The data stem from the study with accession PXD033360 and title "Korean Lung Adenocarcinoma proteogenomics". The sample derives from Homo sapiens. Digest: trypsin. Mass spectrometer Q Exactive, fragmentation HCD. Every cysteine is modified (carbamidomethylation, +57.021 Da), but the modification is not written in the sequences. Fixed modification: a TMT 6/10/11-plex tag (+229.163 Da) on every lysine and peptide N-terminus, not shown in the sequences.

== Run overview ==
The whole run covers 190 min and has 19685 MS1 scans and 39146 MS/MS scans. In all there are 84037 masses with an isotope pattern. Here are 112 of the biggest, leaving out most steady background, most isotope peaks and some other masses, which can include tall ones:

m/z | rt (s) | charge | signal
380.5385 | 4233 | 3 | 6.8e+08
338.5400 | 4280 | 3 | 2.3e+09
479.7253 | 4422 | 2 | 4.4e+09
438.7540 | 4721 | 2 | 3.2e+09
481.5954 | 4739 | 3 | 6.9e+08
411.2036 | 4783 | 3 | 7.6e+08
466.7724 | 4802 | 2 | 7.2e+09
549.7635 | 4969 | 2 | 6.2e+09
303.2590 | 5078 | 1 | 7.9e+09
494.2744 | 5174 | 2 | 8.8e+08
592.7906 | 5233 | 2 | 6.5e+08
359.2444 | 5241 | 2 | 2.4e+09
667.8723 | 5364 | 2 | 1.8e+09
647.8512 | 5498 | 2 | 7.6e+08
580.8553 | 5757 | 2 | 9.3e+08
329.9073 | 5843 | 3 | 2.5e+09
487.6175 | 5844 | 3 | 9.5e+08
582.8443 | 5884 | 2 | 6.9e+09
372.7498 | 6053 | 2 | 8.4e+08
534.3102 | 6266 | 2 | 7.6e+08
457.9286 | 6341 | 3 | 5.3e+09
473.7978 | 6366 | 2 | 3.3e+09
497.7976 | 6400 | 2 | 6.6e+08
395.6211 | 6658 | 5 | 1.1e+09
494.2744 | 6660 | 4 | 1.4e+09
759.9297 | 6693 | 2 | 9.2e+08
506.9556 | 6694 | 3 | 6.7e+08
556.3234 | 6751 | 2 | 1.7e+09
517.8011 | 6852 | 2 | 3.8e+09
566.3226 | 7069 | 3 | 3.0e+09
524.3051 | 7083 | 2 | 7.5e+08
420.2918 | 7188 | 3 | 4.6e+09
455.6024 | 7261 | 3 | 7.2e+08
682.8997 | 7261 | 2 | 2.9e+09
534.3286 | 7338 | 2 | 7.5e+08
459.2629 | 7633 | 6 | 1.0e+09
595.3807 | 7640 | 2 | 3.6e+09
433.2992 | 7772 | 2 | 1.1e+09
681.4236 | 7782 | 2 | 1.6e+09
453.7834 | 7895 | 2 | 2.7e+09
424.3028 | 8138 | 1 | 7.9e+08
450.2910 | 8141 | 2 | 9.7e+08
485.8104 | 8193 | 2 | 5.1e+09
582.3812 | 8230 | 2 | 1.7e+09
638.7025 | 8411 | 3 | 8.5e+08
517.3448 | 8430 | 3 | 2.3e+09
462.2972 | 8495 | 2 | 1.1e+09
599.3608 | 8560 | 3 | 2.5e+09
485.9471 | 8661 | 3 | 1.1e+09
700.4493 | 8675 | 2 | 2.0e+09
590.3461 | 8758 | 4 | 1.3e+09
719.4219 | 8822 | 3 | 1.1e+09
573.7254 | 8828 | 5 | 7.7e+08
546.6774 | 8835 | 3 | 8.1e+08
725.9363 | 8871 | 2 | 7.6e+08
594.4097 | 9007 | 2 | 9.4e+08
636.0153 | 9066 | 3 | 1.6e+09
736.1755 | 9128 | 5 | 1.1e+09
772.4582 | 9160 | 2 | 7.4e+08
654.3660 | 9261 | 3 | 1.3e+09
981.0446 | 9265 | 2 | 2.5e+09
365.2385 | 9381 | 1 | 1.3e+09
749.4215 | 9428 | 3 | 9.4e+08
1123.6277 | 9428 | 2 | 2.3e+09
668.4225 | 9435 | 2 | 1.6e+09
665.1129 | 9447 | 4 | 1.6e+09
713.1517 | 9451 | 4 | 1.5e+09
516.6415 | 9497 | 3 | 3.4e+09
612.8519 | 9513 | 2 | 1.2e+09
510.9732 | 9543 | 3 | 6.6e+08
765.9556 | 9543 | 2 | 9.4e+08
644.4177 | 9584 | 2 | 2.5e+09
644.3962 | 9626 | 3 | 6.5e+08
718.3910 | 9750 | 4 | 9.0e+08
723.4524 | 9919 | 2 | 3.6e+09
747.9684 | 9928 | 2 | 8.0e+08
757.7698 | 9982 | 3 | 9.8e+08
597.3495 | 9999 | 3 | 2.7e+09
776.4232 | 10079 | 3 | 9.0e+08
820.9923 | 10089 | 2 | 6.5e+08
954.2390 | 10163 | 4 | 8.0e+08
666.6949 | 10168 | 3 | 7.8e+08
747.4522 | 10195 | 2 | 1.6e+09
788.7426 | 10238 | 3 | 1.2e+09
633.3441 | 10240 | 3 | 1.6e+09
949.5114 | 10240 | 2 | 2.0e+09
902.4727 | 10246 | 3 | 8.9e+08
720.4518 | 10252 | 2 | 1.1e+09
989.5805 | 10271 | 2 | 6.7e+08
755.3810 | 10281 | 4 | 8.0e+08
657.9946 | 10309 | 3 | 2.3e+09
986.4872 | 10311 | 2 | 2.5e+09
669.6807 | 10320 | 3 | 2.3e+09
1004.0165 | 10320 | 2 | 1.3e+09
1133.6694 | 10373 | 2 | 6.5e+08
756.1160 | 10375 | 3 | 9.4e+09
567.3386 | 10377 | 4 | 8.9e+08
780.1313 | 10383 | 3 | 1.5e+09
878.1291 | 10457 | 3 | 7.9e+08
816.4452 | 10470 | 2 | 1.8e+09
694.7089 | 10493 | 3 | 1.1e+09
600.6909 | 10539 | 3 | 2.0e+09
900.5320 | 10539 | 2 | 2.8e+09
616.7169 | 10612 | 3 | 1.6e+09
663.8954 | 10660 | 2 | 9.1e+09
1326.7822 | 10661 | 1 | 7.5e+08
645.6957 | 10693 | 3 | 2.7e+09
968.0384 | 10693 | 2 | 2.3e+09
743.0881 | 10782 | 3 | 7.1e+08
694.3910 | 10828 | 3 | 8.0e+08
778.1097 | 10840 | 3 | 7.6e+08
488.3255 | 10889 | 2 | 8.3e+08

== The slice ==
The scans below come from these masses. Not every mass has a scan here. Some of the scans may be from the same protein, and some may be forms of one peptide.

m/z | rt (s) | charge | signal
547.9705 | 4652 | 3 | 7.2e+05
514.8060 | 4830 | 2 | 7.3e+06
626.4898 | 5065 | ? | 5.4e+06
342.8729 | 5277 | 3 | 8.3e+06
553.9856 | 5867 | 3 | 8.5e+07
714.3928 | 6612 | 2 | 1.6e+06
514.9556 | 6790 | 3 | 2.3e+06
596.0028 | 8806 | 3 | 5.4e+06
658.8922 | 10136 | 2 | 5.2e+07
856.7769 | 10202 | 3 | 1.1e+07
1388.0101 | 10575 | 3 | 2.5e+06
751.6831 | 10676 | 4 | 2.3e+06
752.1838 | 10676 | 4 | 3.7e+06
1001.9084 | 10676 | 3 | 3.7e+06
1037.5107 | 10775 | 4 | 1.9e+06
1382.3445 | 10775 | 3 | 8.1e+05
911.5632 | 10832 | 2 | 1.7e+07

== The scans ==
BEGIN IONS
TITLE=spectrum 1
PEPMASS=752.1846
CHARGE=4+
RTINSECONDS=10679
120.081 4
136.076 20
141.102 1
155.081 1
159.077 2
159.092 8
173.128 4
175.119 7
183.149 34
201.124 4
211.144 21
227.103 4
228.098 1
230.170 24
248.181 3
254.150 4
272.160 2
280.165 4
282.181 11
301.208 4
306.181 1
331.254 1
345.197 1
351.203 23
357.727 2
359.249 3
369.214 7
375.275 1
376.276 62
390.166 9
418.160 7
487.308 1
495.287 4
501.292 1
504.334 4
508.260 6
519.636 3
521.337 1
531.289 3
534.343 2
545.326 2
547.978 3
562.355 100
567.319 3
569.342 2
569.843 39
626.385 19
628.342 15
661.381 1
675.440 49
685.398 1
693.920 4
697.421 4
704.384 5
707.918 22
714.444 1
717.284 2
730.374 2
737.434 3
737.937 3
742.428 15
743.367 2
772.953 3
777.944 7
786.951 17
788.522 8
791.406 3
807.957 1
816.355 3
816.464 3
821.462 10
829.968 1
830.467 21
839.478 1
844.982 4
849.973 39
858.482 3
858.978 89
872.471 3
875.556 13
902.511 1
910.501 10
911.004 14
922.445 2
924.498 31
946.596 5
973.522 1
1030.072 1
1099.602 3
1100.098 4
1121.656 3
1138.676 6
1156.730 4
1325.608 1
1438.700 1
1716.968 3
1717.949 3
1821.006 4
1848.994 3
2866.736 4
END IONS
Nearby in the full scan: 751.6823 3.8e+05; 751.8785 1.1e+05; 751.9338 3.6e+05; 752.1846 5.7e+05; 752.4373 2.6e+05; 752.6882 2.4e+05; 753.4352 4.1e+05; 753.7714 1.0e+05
ID: AASVRPVLDIYSASGMPLASLLWK via the M+2 peak
Estimated probability: 99%
Protein: Vacuolar protein sorting-associated protein 16 homolog (VPS16, Q9H269)
Fragment matches: 376.276 = y1 +K, 562.355 = y2 +W, 675.440 = y3 +L, 788.522 = y4 +L, 875.556 = y5 +S, 946.596 = y6 +A, 1156.730 = y8 +PL, 301.208 = b1 +A, 714.444 = b5, 357.727 = b5²⁺, 1138.676 = b9, 569.843 = b9²⁺, 626.385 = b10²⁺ +I, 707.918 = b11²⁺ +Y, 786.951 = b13²⁺ +SA, 830.467 = b14²⁺ +S, 858.978 = b15²⁺ +G, 924.498 = b16²⁺ +M, 359.249 = y1-NH3, 545.326 = y2-NH3, 521.337 = y7-H2O²⁺, 697.421 = b5-NH3, 1121.656 = b9-NH3, 742.428 = b12-H2O²⁺, 777.944 = b13-H2O²⁺, 821.462 = b14-H2O²⁺, 849.973 = b15-H2O²⁺, 1099.602 = b20-H2O²⁺, 1100.098 = b20-NH3²⁺, 159.077 = int AS, 173.128 = int SL-CO, 183.149 = int PL-CO, 201.124 = int SL, 211.144 = int PL, 254.150 = int LAS-H2O, 272.160 = int LAS, 282.181 = int PLA, 369.214 = int PLAS, 136.076 = imm. Y, 159.092 = imm. W, 230.170 = intact tag

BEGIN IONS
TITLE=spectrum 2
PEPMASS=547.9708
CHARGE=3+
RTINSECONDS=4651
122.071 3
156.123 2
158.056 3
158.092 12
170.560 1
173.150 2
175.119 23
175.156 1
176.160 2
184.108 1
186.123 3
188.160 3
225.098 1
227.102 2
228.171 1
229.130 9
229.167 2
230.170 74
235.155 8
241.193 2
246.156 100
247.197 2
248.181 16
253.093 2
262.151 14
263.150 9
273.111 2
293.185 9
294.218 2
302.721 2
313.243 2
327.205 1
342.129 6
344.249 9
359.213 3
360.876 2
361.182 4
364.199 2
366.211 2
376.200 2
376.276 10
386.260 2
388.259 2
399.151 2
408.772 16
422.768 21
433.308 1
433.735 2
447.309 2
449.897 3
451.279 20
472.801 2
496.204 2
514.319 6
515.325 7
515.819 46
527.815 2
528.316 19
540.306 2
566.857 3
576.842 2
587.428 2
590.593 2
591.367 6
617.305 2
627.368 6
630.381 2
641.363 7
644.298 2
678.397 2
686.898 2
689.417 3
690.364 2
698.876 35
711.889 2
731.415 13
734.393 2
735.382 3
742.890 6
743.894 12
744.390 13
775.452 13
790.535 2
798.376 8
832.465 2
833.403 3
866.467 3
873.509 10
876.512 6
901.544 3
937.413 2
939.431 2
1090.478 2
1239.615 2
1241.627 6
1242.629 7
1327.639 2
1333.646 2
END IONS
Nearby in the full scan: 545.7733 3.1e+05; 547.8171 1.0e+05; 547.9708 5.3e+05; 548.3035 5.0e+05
ID: KQEGPGPEDAR
Estimated probability: 99%
Protein: Zinc finger protein 512B (ZNF512B, Q96KM6)
Fragment matches: 175.119 = y1 +R, 246.156 = y2 +A, 361.182 = y3 +D, 644.298 = y6 +GPE, 798.376 = y8 +GP, 587.428 = b1 +K, 294.218 = b1²⁺, 422.768 = b3²⁺ +QE, 901.544 = b4 +G, 451.279 = b4²⁺, 528.316 = b6²⁺ +PG, 576.842 = b7²⁺ +P, 641.363 = b8²⁺ +E, 698.876 = b9²⁺ +D, 734.393 = b10²⁺ +A, 158.092 = y1-NH3, 229.130 = y2-NH3, 690.364 = b9-NH3²⁺, 342.129 = int PED, 399.151 = int GPED, 496.204 = int PGPED, 230.170 = intact tag

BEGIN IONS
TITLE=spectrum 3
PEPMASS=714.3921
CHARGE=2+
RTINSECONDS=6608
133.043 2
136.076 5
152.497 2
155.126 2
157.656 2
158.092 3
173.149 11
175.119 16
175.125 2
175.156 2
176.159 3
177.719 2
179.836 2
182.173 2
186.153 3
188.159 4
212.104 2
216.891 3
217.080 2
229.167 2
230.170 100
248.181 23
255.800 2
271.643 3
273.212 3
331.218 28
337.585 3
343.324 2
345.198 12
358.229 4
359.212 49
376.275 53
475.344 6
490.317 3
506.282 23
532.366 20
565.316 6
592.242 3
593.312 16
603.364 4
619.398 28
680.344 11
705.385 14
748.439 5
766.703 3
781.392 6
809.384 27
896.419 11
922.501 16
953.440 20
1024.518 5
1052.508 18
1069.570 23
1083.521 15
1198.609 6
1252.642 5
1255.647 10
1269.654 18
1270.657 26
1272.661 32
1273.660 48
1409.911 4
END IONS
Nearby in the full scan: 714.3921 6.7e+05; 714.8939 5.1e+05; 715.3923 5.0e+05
ID: EFSSESGVK
Estimated probability: 99%
Protein: Zinc finger protein 512B (ZNF512B, Q96KM6)
Fragment matches: 376.275 = y1 +K, 475.344 = y2 +V, 532.366 = y3 +G, 619.398 = y4 +S, 748.439 = y5 +E, 922.501 = y7 +SS, 1069.570 = y8 +F, 359.212 = b1 +E, 506.282 = b2 +F, 593.312 = b3 +S, 680.344 = b4 +S, 809.384 = b5 +E, 896.419 = b6 +S, 953.440 = b7 +G, 1052.508 = b8 +V, 331.218 = a1, 565.316 = a3, 781.392 = a5, 1024.518 = a8, 705.385 = precursor-H2O²⁺, 217.080 = int SE, 230.170 = intact tag

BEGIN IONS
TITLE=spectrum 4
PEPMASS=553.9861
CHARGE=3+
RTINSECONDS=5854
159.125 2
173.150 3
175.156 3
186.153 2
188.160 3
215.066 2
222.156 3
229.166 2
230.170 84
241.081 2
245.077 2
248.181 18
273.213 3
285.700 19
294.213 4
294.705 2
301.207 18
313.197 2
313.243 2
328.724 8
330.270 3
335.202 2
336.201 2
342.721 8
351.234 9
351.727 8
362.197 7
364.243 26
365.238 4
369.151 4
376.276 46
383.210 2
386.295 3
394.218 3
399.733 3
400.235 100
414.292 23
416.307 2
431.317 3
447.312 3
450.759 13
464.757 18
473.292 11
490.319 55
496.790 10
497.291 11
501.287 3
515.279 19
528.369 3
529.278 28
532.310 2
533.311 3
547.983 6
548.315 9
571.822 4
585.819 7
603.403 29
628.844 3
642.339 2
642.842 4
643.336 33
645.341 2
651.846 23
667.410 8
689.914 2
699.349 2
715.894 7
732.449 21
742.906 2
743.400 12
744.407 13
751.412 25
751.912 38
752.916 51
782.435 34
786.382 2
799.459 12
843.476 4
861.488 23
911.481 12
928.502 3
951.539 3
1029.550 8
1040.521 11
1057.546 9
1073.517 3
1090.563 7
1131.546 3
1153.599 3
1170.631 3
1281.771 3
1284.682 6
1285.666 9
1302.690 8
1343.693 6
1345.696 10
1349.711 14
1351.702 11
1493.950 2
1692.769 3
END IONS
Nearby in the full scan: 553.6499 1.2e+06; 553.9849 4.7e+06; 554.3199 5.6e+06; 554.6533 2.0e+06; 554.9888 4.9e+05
ID: AIRNDEELNK
Estimated probability: 99%
Protein: Histone H2AX (H2AX, P16104) (or a close relative)
Fragment matches: 376.276 = y1 +K, 490.319 = y2 +N, 603.403 = y3 +L, 732.449 = y4 +E, 861.488 = y5 +E, 1090.563 = y7 +ND, 301.207 = b1 +A, 414.292 = b2 +I, 285.700 = b3²⁺ +R, 342.721 = b4²⁺ +N, 799.459 = b5 +D, 400.235 = b5²⁺, 928.502 = b6 +E, 464.757 = b6²⁺, 1057.546 = b7 +E, 529.278 = b7²⁺, 1170.631 = b8 +L, 585.819 = b8²⁺, 1284.682 = b9 +N, 642.842 = b9²⁺, 473.292 = y2-NH3, 843.476 = y5-H2O, 667.410 = b4-NH3, 782.435 = b5-NH3, 911.481 = b6-NH3, 1040.521 = b7-NH3, 1153.599 = b8-NH3, 273.213 = a1, 386.295 = a2, 1029.550 = a7, 547.983 = precursor-H2O³⁺, 548.315 = precursor-NH3³⁺, 245.077 = int DE, 230.170 = intact tag

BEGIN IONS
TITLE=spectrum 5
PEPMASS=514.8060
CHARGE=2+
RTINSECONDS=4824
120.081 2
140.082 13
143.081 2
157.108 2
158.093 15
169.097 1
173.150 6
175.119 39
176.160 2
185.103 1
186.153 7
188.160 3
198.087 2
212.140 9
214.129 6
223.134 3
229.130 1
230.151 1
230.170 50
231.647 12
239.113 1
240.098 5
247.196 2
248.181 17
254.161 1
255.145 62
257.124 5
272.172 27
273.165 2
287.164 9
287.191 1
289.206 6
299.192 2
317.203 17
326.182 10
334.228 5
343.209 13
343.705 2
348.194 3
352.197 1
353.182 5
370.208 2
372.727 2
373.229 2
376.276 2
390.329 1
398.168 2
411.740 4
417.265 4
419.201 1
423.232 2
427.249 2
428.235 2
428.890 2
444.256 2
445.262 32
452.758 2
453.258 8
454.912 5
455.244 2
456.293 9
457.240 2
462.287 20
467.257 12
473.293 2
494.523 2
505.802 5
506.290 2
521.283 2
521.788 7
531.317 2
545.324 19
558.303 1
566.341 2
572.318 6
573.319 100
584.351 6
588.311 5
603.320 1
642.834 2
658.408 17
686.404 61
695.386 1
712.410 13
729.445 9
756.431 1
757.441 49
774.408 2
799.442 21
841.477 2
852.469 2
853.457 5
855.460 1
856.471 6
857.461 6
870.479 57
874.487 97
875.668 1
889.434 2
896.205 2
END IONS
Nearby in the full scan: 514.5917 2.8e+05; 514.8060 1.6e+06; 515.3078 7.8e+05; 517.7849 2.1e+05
ID: VPM[Oxidation]IAPR
Estimated probability: 25%
Not ruled out: another sequence or form, probability 75%
Protein: Protein bassoon (BSN, Q9UPA5), if the peptide is right
Fragment matches: 175.119 = y1 +R, 272.172 = y2 +P, 343.209 = y3 +A, 456.293 = y4 +I, 603.320 = y5 +M[Oxidation], 573.319 = b3 +VPM[Oxidation], 686.404 = b4 +I, 757.441 = b5 +A, 157.108 = y1-H2O, 158.093 = y1-NH3, 254.161 = y2-H2O, 255.145 = y2-NH3, 326.182 = y3-NH3, 545.324 = a3, 658.408 = a4, 729.445 = a5, 505.802 = precursor-H2O²⁺, 506.290 = precursor-NH3²⁺, 169.097 = int AP, 230.170 = intact tag

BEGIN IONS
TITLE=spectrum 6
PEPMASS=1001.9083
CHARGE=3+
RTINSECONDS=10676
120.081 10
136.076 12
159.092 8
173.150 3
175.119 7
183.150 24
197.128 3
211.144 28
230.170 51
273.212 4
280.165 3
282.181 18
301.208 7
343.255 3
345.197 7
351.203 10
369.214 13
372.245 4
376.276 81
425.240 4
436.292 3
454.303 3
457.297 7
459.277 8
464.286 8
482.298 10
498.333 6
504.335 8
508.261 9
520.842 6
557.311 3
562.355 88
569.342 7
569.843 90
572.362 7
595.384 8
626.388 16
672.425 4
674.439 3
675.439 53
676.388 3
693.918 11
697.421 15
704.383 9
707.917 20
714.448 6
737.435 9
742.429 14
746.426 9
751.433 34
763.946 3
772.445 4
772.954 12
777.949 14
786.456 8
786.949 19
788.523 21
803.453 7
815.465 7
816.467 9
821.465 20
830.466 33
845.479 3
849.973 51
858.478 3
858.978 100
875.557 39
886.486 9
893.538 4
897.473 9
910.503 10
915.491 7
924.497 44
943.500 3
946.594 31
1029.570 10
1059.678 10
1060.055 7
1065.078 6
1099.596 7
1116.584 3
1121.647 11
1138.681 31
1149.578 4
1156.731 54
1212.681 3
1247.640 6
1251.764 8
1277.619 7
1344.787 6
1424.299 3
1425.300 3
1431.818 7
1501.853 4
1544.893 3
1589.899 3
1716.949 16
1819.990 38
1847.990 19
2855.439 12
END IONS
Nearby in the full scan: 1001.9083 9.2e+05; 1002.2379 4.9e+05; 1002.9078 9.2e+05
ID: AASVRPVLDIYSASGMPLASLLWK
Estimated probability: 99%
Protein: Vacuolar protein sorting-associated protein 16 homolog (VPS16, Q9H269)
Fragment matches: 376.276 = y1 +K, 562.355 = y2 +W, 675.439 = y3 +L, 788.523 = y4 +L, 875.557 = y5 +S, 946.594 = y6 +A, 1059.678 = y7 +L, 1156.731 = y8 +P, 1344.787 = y10 +GM, 1431.818 = y11 +S, 1589.899 = y13 +SA, 301.208 = b1 +A, 372.245 = b2 +A, 459.277 = b3 +S, 714.448 = b5 +VR, 1138.681 = b9, 569.843 = b9²⁺, 1251.764 = b10 +I, 626.388 = b10²⁺, 707.917 = b11²⁺ +Y, 1501.853 = b12 +S, 751.433 = b12²⁺, 786.949 = b13²⁺ +A, 830.466 = b14²⁺ +S, 1716.949 = b15 +G, 858.978 = b15²⁺, 1847.990 = b16 +M, 924.497 = b16²⁺, 1029.570 = b18²⁺ +PL, 1065.078 = b19²⁺ +A, 697.421 = b5-NH3, 893.538 = b7-NH3, 1121.647 = b9-NH3, 742.429 = b12-H2O²⁺, 777.949 = b13-H2O²⁺, 821.465 = b14-H2O²⁺, 849.973 = b15-H2O²⁺, 915.491 = b16-H2O²⁺, 1099.596 = b20-H2O²⁺, 1212.681 = b22-H2O²⁺, 273.212 = a1, 1819.990 = a16, 183.150 = int PL-CO, 197.128 = int PV, 211.144 = int PL, 282.181 = int PLA, 369.214 = int PLAS, 425.240 = int PVLD, 482.298 = int PLASL, 595.384 = int PLASLL, 136.076 = imm. Y, 159.092 = imm. W, 230.170 = intact tag

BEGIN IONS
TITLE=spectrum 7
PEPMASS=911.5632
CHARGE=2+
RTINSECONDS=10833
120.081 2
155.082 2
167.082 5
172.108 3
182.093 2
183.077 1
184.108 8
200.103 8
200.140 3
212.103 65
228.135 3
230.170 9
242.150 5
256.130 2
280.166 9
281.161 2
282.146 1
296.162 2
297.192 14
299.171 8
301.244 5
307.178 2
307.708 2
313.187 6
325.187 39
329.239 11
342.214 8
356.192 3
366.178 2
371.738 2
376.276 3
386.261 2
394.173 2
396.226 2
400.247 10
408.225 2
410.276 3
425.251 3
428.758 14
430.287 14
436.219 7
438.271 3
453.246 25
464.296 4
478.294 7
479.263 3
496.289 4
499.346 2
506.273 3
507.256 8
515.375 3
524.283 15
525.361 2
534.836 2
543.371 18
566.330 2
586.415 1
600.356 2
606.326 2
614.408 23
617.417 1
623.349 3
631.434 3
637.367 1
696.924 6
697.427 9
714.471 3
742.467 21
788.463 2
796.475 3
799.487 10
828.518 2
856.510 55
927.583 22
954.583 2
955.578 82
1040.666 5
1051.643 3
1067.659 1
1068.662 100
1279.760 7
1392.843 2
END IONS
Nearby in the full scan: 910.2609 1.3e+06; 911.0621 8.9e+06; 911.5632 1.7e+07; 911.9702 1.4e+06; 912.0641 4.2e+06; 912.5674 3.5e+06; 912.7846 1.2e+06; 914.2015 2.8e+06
ID: VTIAQGGVLPNIQAVL
Estimated probability: 90%
Protein: Histone H2AX (H2AX, P16104) (or a close relative)
Fragment matches: 329.239 = b1 +V, 430.287 = b2 +T, 543.371 = b3 +I, 614.408 = b4 +A, 742.467 = b5 +Q, 799.487 = b6 +G, 856.510 = b7 +G, 955.578 = b8 +V, 1068.662 = b9 +L, 1279.760 = b11 +PN, 1392.843 = b12 +I, 525.361 = b3-H2O, 1051.643 = b9-NH3, 301.244 = a1, 515.375 = a3, 586.415 = a4, 714.471 = a5, 828.518 = a7, 927.583 = a8, 1040.666 = a9, 172.108 = int AQ-CO, 184.108 = int PN-CO, 200.103 = int AQ, 200.140 = int NI-CO, 212.103 = int PN, 228.135 = int NI, 242.150 = int IQ, 299.171 = int QAV, 313.187 = int IAQ, 325.187 = int LPN, 356.192 = int NIQ, 438.271 = int LPNI, 453.246 = int PNIQ, 524.283 = int PNIQA, 623.349 = int PNIQAV, 230.170 = intact tag

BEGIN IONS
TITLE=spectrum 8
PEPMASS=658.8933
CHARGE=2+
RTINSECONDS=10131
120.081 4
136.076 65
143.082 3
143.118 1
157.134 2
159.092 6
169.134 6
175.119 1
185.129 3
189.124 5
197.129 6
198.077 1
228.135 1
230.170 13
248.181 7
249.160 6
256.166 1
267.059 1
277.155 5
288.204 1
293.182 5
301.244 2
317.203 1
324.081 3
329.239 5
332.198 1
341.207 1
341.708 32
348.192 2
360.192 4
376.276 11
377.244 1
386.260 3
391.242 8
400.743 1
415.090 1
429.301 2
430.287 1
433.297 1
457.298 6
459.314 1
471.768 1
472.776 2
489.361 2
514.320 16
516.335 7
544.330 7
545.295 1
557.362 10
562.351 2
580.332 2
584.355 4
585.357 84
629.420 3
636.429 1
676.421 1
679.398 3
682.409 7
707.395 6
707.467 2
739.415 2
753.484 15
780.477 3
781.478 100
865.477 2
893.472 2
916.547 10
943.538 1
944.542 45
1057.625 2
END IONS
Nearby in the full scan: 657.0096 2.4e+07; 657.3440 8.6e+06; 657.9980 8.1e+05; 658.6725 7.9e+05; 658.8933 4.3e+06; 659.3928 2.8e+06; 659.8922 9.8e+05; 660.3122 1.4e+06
ID: VGAGAPVYLAAV
Estimated probability: 99%
Protein: Histone H2AX (H2AX, P16104) (or a close relative)
Fragment matches: 189.124 = y2 +AV, 329.239 = b1 +V, 386.260 = b2 +G, 457.298 = b3 +A, 514.320 = b4 +G, 585.357 = b5 +A, 682.409 = b6 +P, 781.478 = b7 +V, 944.542 = b8 +Y, 1057.625 = b9 +L, 301.244 = a1, 429.301 = a3, 557.362 = a5, 753.484 = a7, 916.547 = a8, 143.082 = int AA, 157.134 = int LA-CO, 169.134 = int PV-CO, 185.129 = int LA, 197.129 = int PV, 249.160 = int YL-CO, 256.166 = int LAA, 277.155 = int YL, 348.192 = int YLA, 360.192 = int PVY, 136.076 = imm. Y, 230.170 = intact tag

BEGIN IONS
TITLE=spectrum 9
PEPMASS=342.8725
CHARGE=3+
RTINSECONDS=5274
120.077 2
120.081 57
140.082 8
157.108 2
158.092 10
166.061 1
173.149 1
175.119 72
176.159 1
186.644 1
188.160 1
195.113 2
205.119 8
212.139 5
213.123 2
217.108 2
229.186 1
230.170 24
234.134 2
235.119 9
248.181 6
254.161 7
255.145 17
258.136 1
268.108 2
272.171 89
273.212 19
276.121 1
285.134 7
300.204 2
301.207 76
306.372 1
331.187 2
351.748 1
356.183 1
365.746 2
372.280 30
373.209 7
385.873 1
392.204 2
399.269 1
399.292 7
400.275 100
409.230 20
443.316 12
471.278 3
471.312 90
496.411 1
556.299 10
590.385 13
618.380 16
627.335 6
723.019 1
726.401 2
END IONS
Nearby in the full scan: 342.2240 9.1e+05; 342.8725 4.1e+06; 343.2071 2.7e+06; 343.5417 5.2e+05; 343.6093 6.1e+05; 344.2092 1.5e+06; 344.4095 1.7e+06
ID: AVAFHPR
Estimated probability: 99%
Protein: Ribosome biogenesis protein BOP1 (BOP1, Q14137)
Fragment matches: 175.119 = y1 +R, 272.171 = y2 +P, 409.230 = y3 +H, 205.119 = y3²⁺, 556.299 = y4 +F, 627.335 = y5 +A, 726.401 = y6 +V, 301.207 = b1 +A, 400.275 = b2 +V, 471.312 = b3 +A, 618.380 = b4 +F, 157.108 = y1-H2O, 158.092 = y1-NH3, 254.161 = y2-H2O, 255.145 = y2-NH3, 392.204 = y3-NH3, 273.212 = a1, 372.280 = a2, 443.316 = a3, 590.385 = a4, 235.119 = int HP, 285.134 = int FH, 120.081 = imm. F, 230.170 = intact tag

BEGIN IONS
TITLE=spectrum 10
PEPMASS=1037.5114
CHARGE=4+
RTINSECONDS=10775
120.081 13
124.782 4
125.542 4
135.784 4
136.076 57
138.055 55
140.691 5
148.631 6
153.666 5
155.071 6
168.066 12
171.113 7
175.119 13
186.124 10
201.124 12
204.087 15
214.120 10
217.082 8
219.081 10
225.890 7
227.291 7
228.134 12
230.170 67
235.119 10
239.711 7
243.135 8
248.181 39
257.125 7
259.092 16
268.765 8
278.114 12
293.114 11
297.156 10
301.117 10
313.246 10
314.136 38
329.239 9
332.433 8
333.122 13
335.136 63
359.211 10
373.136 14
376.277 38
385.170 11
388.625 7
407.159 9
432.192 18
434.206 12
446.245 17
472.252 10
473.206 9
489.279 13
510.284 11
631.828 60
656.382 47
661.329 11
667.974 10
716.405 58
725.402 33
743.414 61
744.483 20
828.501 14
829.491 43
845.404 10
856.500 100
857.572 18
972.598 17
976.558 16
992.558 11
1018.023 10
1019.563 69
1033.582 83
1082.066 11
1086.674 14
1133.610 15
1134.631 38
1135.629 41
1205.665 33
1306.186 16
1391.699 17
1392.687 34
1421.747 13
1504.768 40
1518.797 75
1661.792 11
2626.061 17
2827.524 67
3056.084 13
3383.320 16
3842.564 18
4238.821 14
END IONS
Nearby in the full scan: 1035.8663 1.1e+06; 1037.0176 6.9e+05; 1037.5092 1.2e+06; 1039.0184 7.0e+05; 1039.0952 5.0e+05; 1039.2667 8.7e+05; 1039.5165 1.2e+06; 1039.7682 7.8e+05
ID: ESPLSLYNEELVSMNVQGDYEPTDATGFININSLR via the M+2 peak
Estimated probability: 95%
Protein: Argininosuccinate synthase (ASS1, P00966)
Fragment matches: 175.119 = y1 +R, 489.279 = y4 +NSL, 716.405 = y6 +NI, 829.491 = y7 +I, 976.558 = y8 +F, 1033.582 = y9 +G, 1134.631 = y10 +T, 1205.665 = y11 +A, 1421.747 = y13 +TD, 1518.797 = y14 +P, 359.211 = b1 +E, 446.245 = b2 +S, 656.382 = b4 +PL, 743.414 = b5 +S, 856.500 = b6 +L, 1019.563 = b7 +Y, 1133.610 = b8 +N, 1391.699 = b10 +EE, 1504.768 = b11 +L, 472.252 = y4-NH3, 725.402 = b5-H2O, 828.501 = a6, 186.124 = int NV-CO, 201.124 = int LS, 214.120 = int NV, 217.082 = int TD, 219.081 = int SM, 228.134 = int VQ, 243.135 = int EL, 259.092 = int EE, 278.114 = int YN, 293.114 = int YE, 301.117 = int QGD, 314.136 = int PTD, 333.122 = int SMN, 373.136 = int NEE, 385.170 = int PTDA, 407.159 = int YNE, 432.192 = int VSMN, 120.081 = imm. F, 136.076 = imm. Y, 230.170 = intact tag, 1135.629 = y10 13C

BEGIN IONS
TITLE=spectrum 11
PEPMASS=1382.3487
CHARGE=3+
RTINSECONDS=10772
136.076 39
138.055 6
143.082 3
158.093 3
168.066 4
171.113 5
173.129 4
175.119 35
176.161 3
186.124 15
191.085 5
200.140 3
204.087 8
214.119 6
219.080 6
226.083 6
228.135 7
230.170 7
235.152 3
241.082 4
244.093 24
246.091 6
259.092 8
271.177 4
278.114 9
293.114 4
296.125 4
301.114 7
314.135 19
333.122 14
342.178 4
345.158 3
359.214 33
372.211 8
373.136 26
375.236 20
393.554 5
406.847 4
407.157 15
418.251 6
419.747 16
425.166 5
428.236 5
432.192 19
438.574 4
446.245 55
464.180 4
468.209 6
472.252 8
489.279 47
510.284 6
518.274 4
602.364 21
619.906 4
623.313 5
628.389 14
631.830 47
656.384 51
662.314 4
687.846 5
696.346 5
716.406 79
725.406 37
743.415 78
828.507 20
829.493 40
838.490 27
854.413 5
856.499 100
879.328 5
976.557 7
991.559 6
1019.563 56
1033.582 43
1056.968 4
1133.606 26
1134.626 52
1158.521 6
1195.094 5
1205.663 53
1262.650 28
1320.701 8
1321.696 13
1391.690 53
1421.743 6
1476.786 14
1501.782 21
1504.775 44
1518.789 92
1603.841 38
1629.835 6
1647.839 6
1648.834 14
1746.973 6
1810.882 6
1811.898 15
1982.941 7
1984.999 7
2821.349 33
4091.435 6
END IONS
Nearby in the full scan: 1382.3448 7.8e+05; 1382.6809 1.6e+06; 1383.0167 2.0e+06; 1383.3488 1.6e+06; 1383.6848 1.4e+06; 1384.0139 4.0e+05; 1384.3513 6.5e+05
ID: ESPLSLYNEELVSMNVQGDYEPTDATGFININSLR
Estimated probability: 99%
Protein: Argininosuccinate synthase (ASS1, P00966)
Fragment matches: 175.119 = y1 +R, 375.236 = y3 +SL, 489.279 = y4 +N, 602.364 = y5 +I, 716.406 = y6 +N, 829.493 = y7 +I, 976.557 = y8 +F, 1033.582 = y9 +G, 1134.626 = y10 +T, 1205.663 = y11 +A, 1320.701 = y12 +D, 1421.743 = y13 +T, 1518.789 = y14 +P, 1647.839 = y15 +E, 1982.941 = y18 +GDY, 359.214 = b1 +E, 446.245 = b2 +S, 656.384 = b4 +PL, 743.415 = b5 +S, 856.499 = b6 +L, 1019.563 = b7 +Y, 1133.606 = b8 +N, 1262.650 = b9 +E, 1391.690 = b10 +E, 1504.775 = b11 +L, 1603.841 = b12 +V, 158.093 = y1-NH3, 271.177 = y2-NH3, 472.252 = y4-NH3, 1629.835 = y15-H2O, 428.236 = b2-H2O, 725.406 = b5-H2O, 838.490 = b6-H2O, 418.251 = a2, 628.389 = a4, 828.507 = a6, 1476.786 = a11, 186.124 = int NV-CO, 191.085 = int SM-CO, 200.140 = int VQ-CO, 214.119 = int NV, 219.080 = int SM, 226.083 = int NE-H2O, 228.135 = int VQ, 241.082 = int EE-H2O, 244.093 = int NE, 246.091 = int MN, 259.092 = int EE, 278.114 = int YN, 293.114 = int YE, 296.125 = int PTD-H2O, 301.114 = int QGD, 314.135 = int PTD, 333.122 = int SMN, 342.178 = int NVQ, 345.158 = int MNV, 373.136 = int NEE, 407.157 = int YNE, 432.192 = int VSMN, 464.180 = int QGDY, 136.076 = imm. Y, 230.170 = intact tag, 1321.696 = y12 13C

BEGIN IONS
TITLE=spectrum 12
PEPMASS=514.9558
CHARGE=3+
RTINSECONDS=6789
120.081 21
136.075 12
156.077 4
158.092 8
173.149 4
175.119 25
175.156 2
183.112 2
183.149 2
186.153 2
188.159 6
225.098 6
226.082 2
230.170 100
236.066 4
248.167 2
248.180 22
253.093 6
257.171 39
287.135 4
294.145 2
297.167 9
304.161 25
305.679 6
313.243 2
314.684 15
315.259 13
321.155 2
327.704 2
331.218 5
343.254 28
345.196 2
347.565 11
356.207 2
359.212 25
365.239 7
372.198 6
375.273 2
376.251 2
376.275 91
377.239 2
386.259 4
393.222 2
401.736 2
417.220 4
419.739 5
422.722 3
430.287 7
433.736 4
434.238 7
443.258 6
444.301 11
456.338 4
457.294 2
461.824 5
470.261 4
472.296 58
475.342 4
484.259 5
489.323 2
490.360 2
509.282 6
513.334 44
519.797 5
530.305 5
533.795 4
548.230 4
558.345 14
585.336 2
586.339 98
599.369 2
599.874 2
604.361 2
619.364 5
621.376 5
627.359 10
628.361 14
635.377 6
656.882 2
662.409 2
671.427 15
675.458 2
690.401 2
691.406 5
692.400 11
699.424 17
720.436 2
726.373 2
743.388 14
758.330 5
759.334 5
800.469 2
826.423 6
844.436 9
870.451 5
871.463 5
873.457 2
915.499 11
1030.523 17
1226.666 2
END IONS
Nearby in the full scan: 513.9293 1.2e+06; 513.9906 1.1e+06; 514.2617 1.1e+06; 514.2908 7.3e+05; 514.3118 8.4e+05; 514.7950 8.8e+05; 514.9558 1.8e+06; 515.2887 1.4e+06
ID: LENITDDHK
Estimated probability: 99%
Protein: Interferon-induced protein with tetratricopeptide repeats 5 (IFIT5, Q13325)
Fragment matches: 376.275 = y1 +K, 513.334 = y2 +H, 257.171 = y2²⁺, 628.361 = y3 +D, 314.684 = y3²⁺, 743.388 = y4 +D, 372.198 = y4²⁺, 844.436 = y5 +T, 422.722 = y5²⁺, 343.254 = b1 +L, 472.296 = b2 +E, 586.339 = b3 +N, 699.424 = b4 +I, 800.469 = b5 +T, 915.499 = b6 +D, 1030.523 = b7 +D, 305.679 = y3-H2O²⁺, 826.423 = y5-H2O, 470.261 = y6-H2O²⁺, 315.259 = a1, 444.301 = a2, 558.345 = a3, 671.427 = a4, 509.282 = precursor-NH3³⁺, 225.098 = int DH-CO, 253.093 = int DH, 230.170 = intact tag

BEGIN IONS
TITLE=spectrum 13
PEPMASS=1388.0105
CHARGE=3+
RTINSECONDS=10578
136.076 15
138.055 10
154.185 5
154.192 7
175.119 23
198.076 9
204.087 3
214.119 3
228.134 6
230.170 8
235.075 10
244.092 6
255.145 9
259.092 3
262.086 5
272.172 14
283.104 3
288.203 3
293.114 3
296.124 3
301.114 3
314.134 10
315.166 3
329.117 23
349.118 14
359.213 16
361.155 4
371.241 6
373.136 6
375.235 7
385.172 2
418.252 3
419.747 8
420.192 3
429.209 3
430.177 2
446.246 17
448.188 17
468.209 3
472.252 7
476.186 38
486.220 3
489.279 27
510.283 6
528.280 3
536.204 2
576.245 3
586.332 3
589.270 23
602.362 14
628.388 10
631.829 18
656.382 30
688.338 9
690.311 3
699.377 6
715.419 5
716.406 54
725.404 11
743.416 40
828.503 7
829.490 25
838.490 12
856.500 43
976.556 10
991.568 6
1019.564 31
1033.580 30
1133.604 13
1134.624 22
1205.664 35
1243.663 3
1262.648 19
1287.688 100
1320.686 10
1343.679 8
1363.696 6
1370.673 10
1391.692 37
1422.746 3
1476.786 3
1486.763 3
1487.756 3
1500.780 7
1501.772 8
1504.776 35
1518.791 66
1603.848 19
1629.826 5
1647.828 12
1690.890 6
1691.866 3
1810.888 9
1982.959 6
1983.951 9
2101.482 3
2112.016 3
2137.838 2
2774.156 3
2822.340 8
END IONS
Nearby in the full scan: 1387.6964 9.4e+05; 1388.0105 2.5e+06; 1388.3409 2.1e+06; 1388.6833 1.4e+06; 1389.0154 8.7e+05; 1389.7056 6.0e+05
ID: ESPLSLYNEELVSM[Oxidation]NVQGDYEPTDATGFININSLR via the M+1 peak
Estimated probability: 90%
Protein: Argininosuccinate synthase (ASS1, P00966)
Fragment matches: 175.119 = y1 +R, 288.203 = y2 +L, 375.235 = y3 +S, 489.279 = y4 +N, 602.362 = y5 +I, 716.406 = y6 +N, 829.490 = y7 +I, 976.556 = y8 +F, 1033.580 = y9 +G, 1134.624 = y10 +T, 1205.664 = y11 +A, 1320.686 = y12 +D, 1518.791 = y14 +PT, 1647.828 = y15 +E, 1810.888 = y16 +Y, 1982.959 = y18 +GD, 359.213 = b1 +E, 446.246 = b2 +S, 656.382 = b4 +PL, 743.416 = b5 +S, 856.500 = b6 +L, 1019.564 = b7 +Y, 1133.604 = b8 +N, 1262.648 = b9 +E, 1391.692 = b10 +E, 1504.776 = b11 +L, 1603.848 = b12 +V, 1690.890 = b13 +S, 472.252 = y4-NH3, 699.377 = y6-NH3, 1500.780 = y14-H2O, 1501.772 = y14-NH3, 1629.826 = y15-H2O, 725.404 = b5-H2O, 838.490 = b6-H2O, 1486.763 = b11-H2O, 1487.756 = b11-NH3, 418.252 = a2, 628.388 = a4, 715.419 = a5, 828.503 = a6, 991.568 = a7, 1363.696 = a10, 1476.786 = a11, 214.119 = int NV, 228.134 = int VQ, 235.075 = int SM[Oxidation], 244.092 = int NE, 259.092 = int EE, 262.086 = int M[Oxidation]N, 293.114 = int YE, 296.124 = int PTD-H2O, 301.114 = int QGD, 314.134 = int PTD, 315.166 = int INS, 349.118 = int SM[Oxidation]N, 361.155 = int M[Oxidation]NV, 373.136 = int NEE, 385.172 = int PTDA, 429.209 = int NINS, 448.188 = int VSM[Oxidation]N, 486.220 = int NEEL, 136.076 = imm. Y, 230.170 = intact tag, 1983.951 = y18 13C

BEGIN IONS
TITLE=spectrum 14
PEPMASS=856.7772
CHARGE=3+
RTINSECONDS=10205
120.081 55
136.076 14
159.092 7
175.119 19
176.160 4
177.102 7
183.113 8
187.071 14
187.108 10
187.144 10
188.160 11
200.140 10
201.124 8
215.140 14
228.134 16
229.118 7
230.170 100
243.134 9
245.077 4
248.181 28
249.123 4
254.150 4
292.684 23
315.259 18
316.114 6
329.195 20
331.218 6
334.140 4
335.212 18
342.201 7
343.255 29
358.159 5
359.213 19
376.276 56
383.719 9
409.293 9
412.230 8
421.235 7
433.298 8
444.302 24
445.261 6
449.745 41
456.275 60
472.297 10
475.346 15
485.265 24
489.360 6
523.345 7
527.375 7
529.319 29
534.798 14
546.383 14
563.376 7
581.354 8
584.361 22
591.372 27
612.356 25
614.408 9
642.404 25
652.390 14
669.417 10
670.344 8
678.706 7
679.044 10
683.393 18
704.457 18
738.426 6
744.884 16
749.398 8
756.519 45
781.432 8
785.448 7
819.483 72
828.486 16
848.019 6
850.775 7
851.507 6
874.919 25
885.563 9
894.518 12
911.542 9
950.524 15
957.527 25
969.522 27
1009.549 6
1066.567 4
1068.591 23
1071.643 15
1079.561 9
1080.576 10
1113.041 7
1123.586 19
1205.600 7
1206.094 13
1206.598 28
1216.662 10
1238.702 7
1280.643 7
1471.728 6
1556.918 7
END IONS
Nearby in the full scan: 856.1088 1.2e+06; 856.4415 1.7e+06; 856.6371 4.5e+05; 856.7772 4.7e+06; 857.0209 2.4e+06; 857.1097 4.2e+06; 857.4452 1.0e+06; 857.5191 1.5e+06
ID: LTFIDMEGSGFGGDLEALRGPR via the M+1 peak
Estimated probability: 99%
Protein: Collagen alpha-1(XVIII) chain (COL18A1, P39060)
Fragment matches: 175.119 = y1 +R, 329.195 = y3 +GP, 669.417 = y6 +ALR, 335.212 = y6²⁺, 911.542 = y8 +LE, 456.275 = y8²⁺, 744.884 = y15²⁺, 874.919 = y17²⁺ +ME, 1113.041 = y21²⁺, 343.255 = b1 +L, 444.302 = b2 +T, 591.372 = b3 +F, 704.457 = b4 +I, 819.483 = b5 +D, 950.524 = b6 +M, 1079.561 = b7 +E, 1280.643 = b10 +GSG, 581.354 = y5-NH3, 652.390 = y6-NH3, 781.432 = y7-NH3, 894.518 = y8-NH3, 1009.549 = y9-NH3, 1066.567 = y10-NH3, 1123.586 = y11-NH3, 1471.728 = y15-NH3, 1205.600 = b9-H2O, 315.259 = a1, 563.376 = a3, 850.775 = precursor-NH3³⁺, 358.159 = int DLE, 120.081 = imm. F, 230.170 = intact tag, 1206.598 = b9-H2O 13C

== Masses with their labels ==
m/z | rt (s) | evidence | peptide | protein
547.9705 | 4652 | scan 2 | KQEGPGPEDAR | ZNF512B
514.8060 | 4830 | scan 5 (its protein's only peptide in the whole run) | VPM[Oxidation]IAPR (only a guess) | BSN, if the peptide is right (rests on one peptide)
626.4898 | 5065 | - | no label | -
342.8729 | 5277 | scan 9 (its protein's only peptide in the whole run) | AVAFHPR | BOP1 (rests on one peptide)
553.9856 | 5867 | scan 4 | AIRNDEELNK | H2AX (or a close relative)
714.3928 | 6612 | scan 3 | EFSSESGVK | ZNF512B
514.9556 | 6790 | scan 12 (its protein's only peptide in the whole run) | LENITDDHK | IFIT5 (rests on one peptide)
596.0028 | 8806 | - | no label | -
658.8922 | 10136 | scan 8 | VGAGAPVYLAAV | H2AX (or a close relative)
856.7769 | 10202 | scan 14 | LTFIDMEGSGFGGDLEALRGPR via the M+1 peak | COL18A1
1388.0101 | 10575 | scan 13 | ESPLSLYNEELVSM[Oxidation]NVQGDYEPTDATGFININSLR via the M+1 peak | ASS1
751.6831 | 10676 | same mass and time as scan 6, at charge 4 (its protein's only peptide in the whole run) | AASVRPVLDIYSASGMPLASLLWK | VPS16 (rests on one peptide)
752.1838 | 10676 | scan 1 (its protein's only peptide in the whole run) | AASVRPVLDIYSASGMPLASLLWK via the M+2 peak | VPS16 (rests on one peptide)
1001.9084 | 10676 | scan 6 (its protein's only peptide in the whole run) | AASVRPVLDIYSASGMPLASLLWK | VPS16 (rests on one peptide)
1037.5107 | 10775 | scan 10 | ESPLSLYNEELVSMNVQGDYEPTDATGFININSLR via the M+2 peak | ASS1
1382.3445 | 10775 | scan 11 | ESPLSLYNEELVSMNVQGDYEPTDATGFININSLR | ASS1
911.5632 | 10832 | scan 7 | VTIAQGGVLPNIQAVL | H2AX (or a close relative)

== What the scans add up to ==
- Scans 2 and 3: 2 peptides of Zinc finger protein 512B (ZNF512B, Q96KM6). These scans cover residues 460-470 and 792-800 of its 892 residues.
- Scans 4, 7 and 8: 3 peptides of Histone H2AX (H2AX, P16104). These scans cover residues 44-55, 87-96 and 101-116 of its 143 residues. Each could also come from a close relative.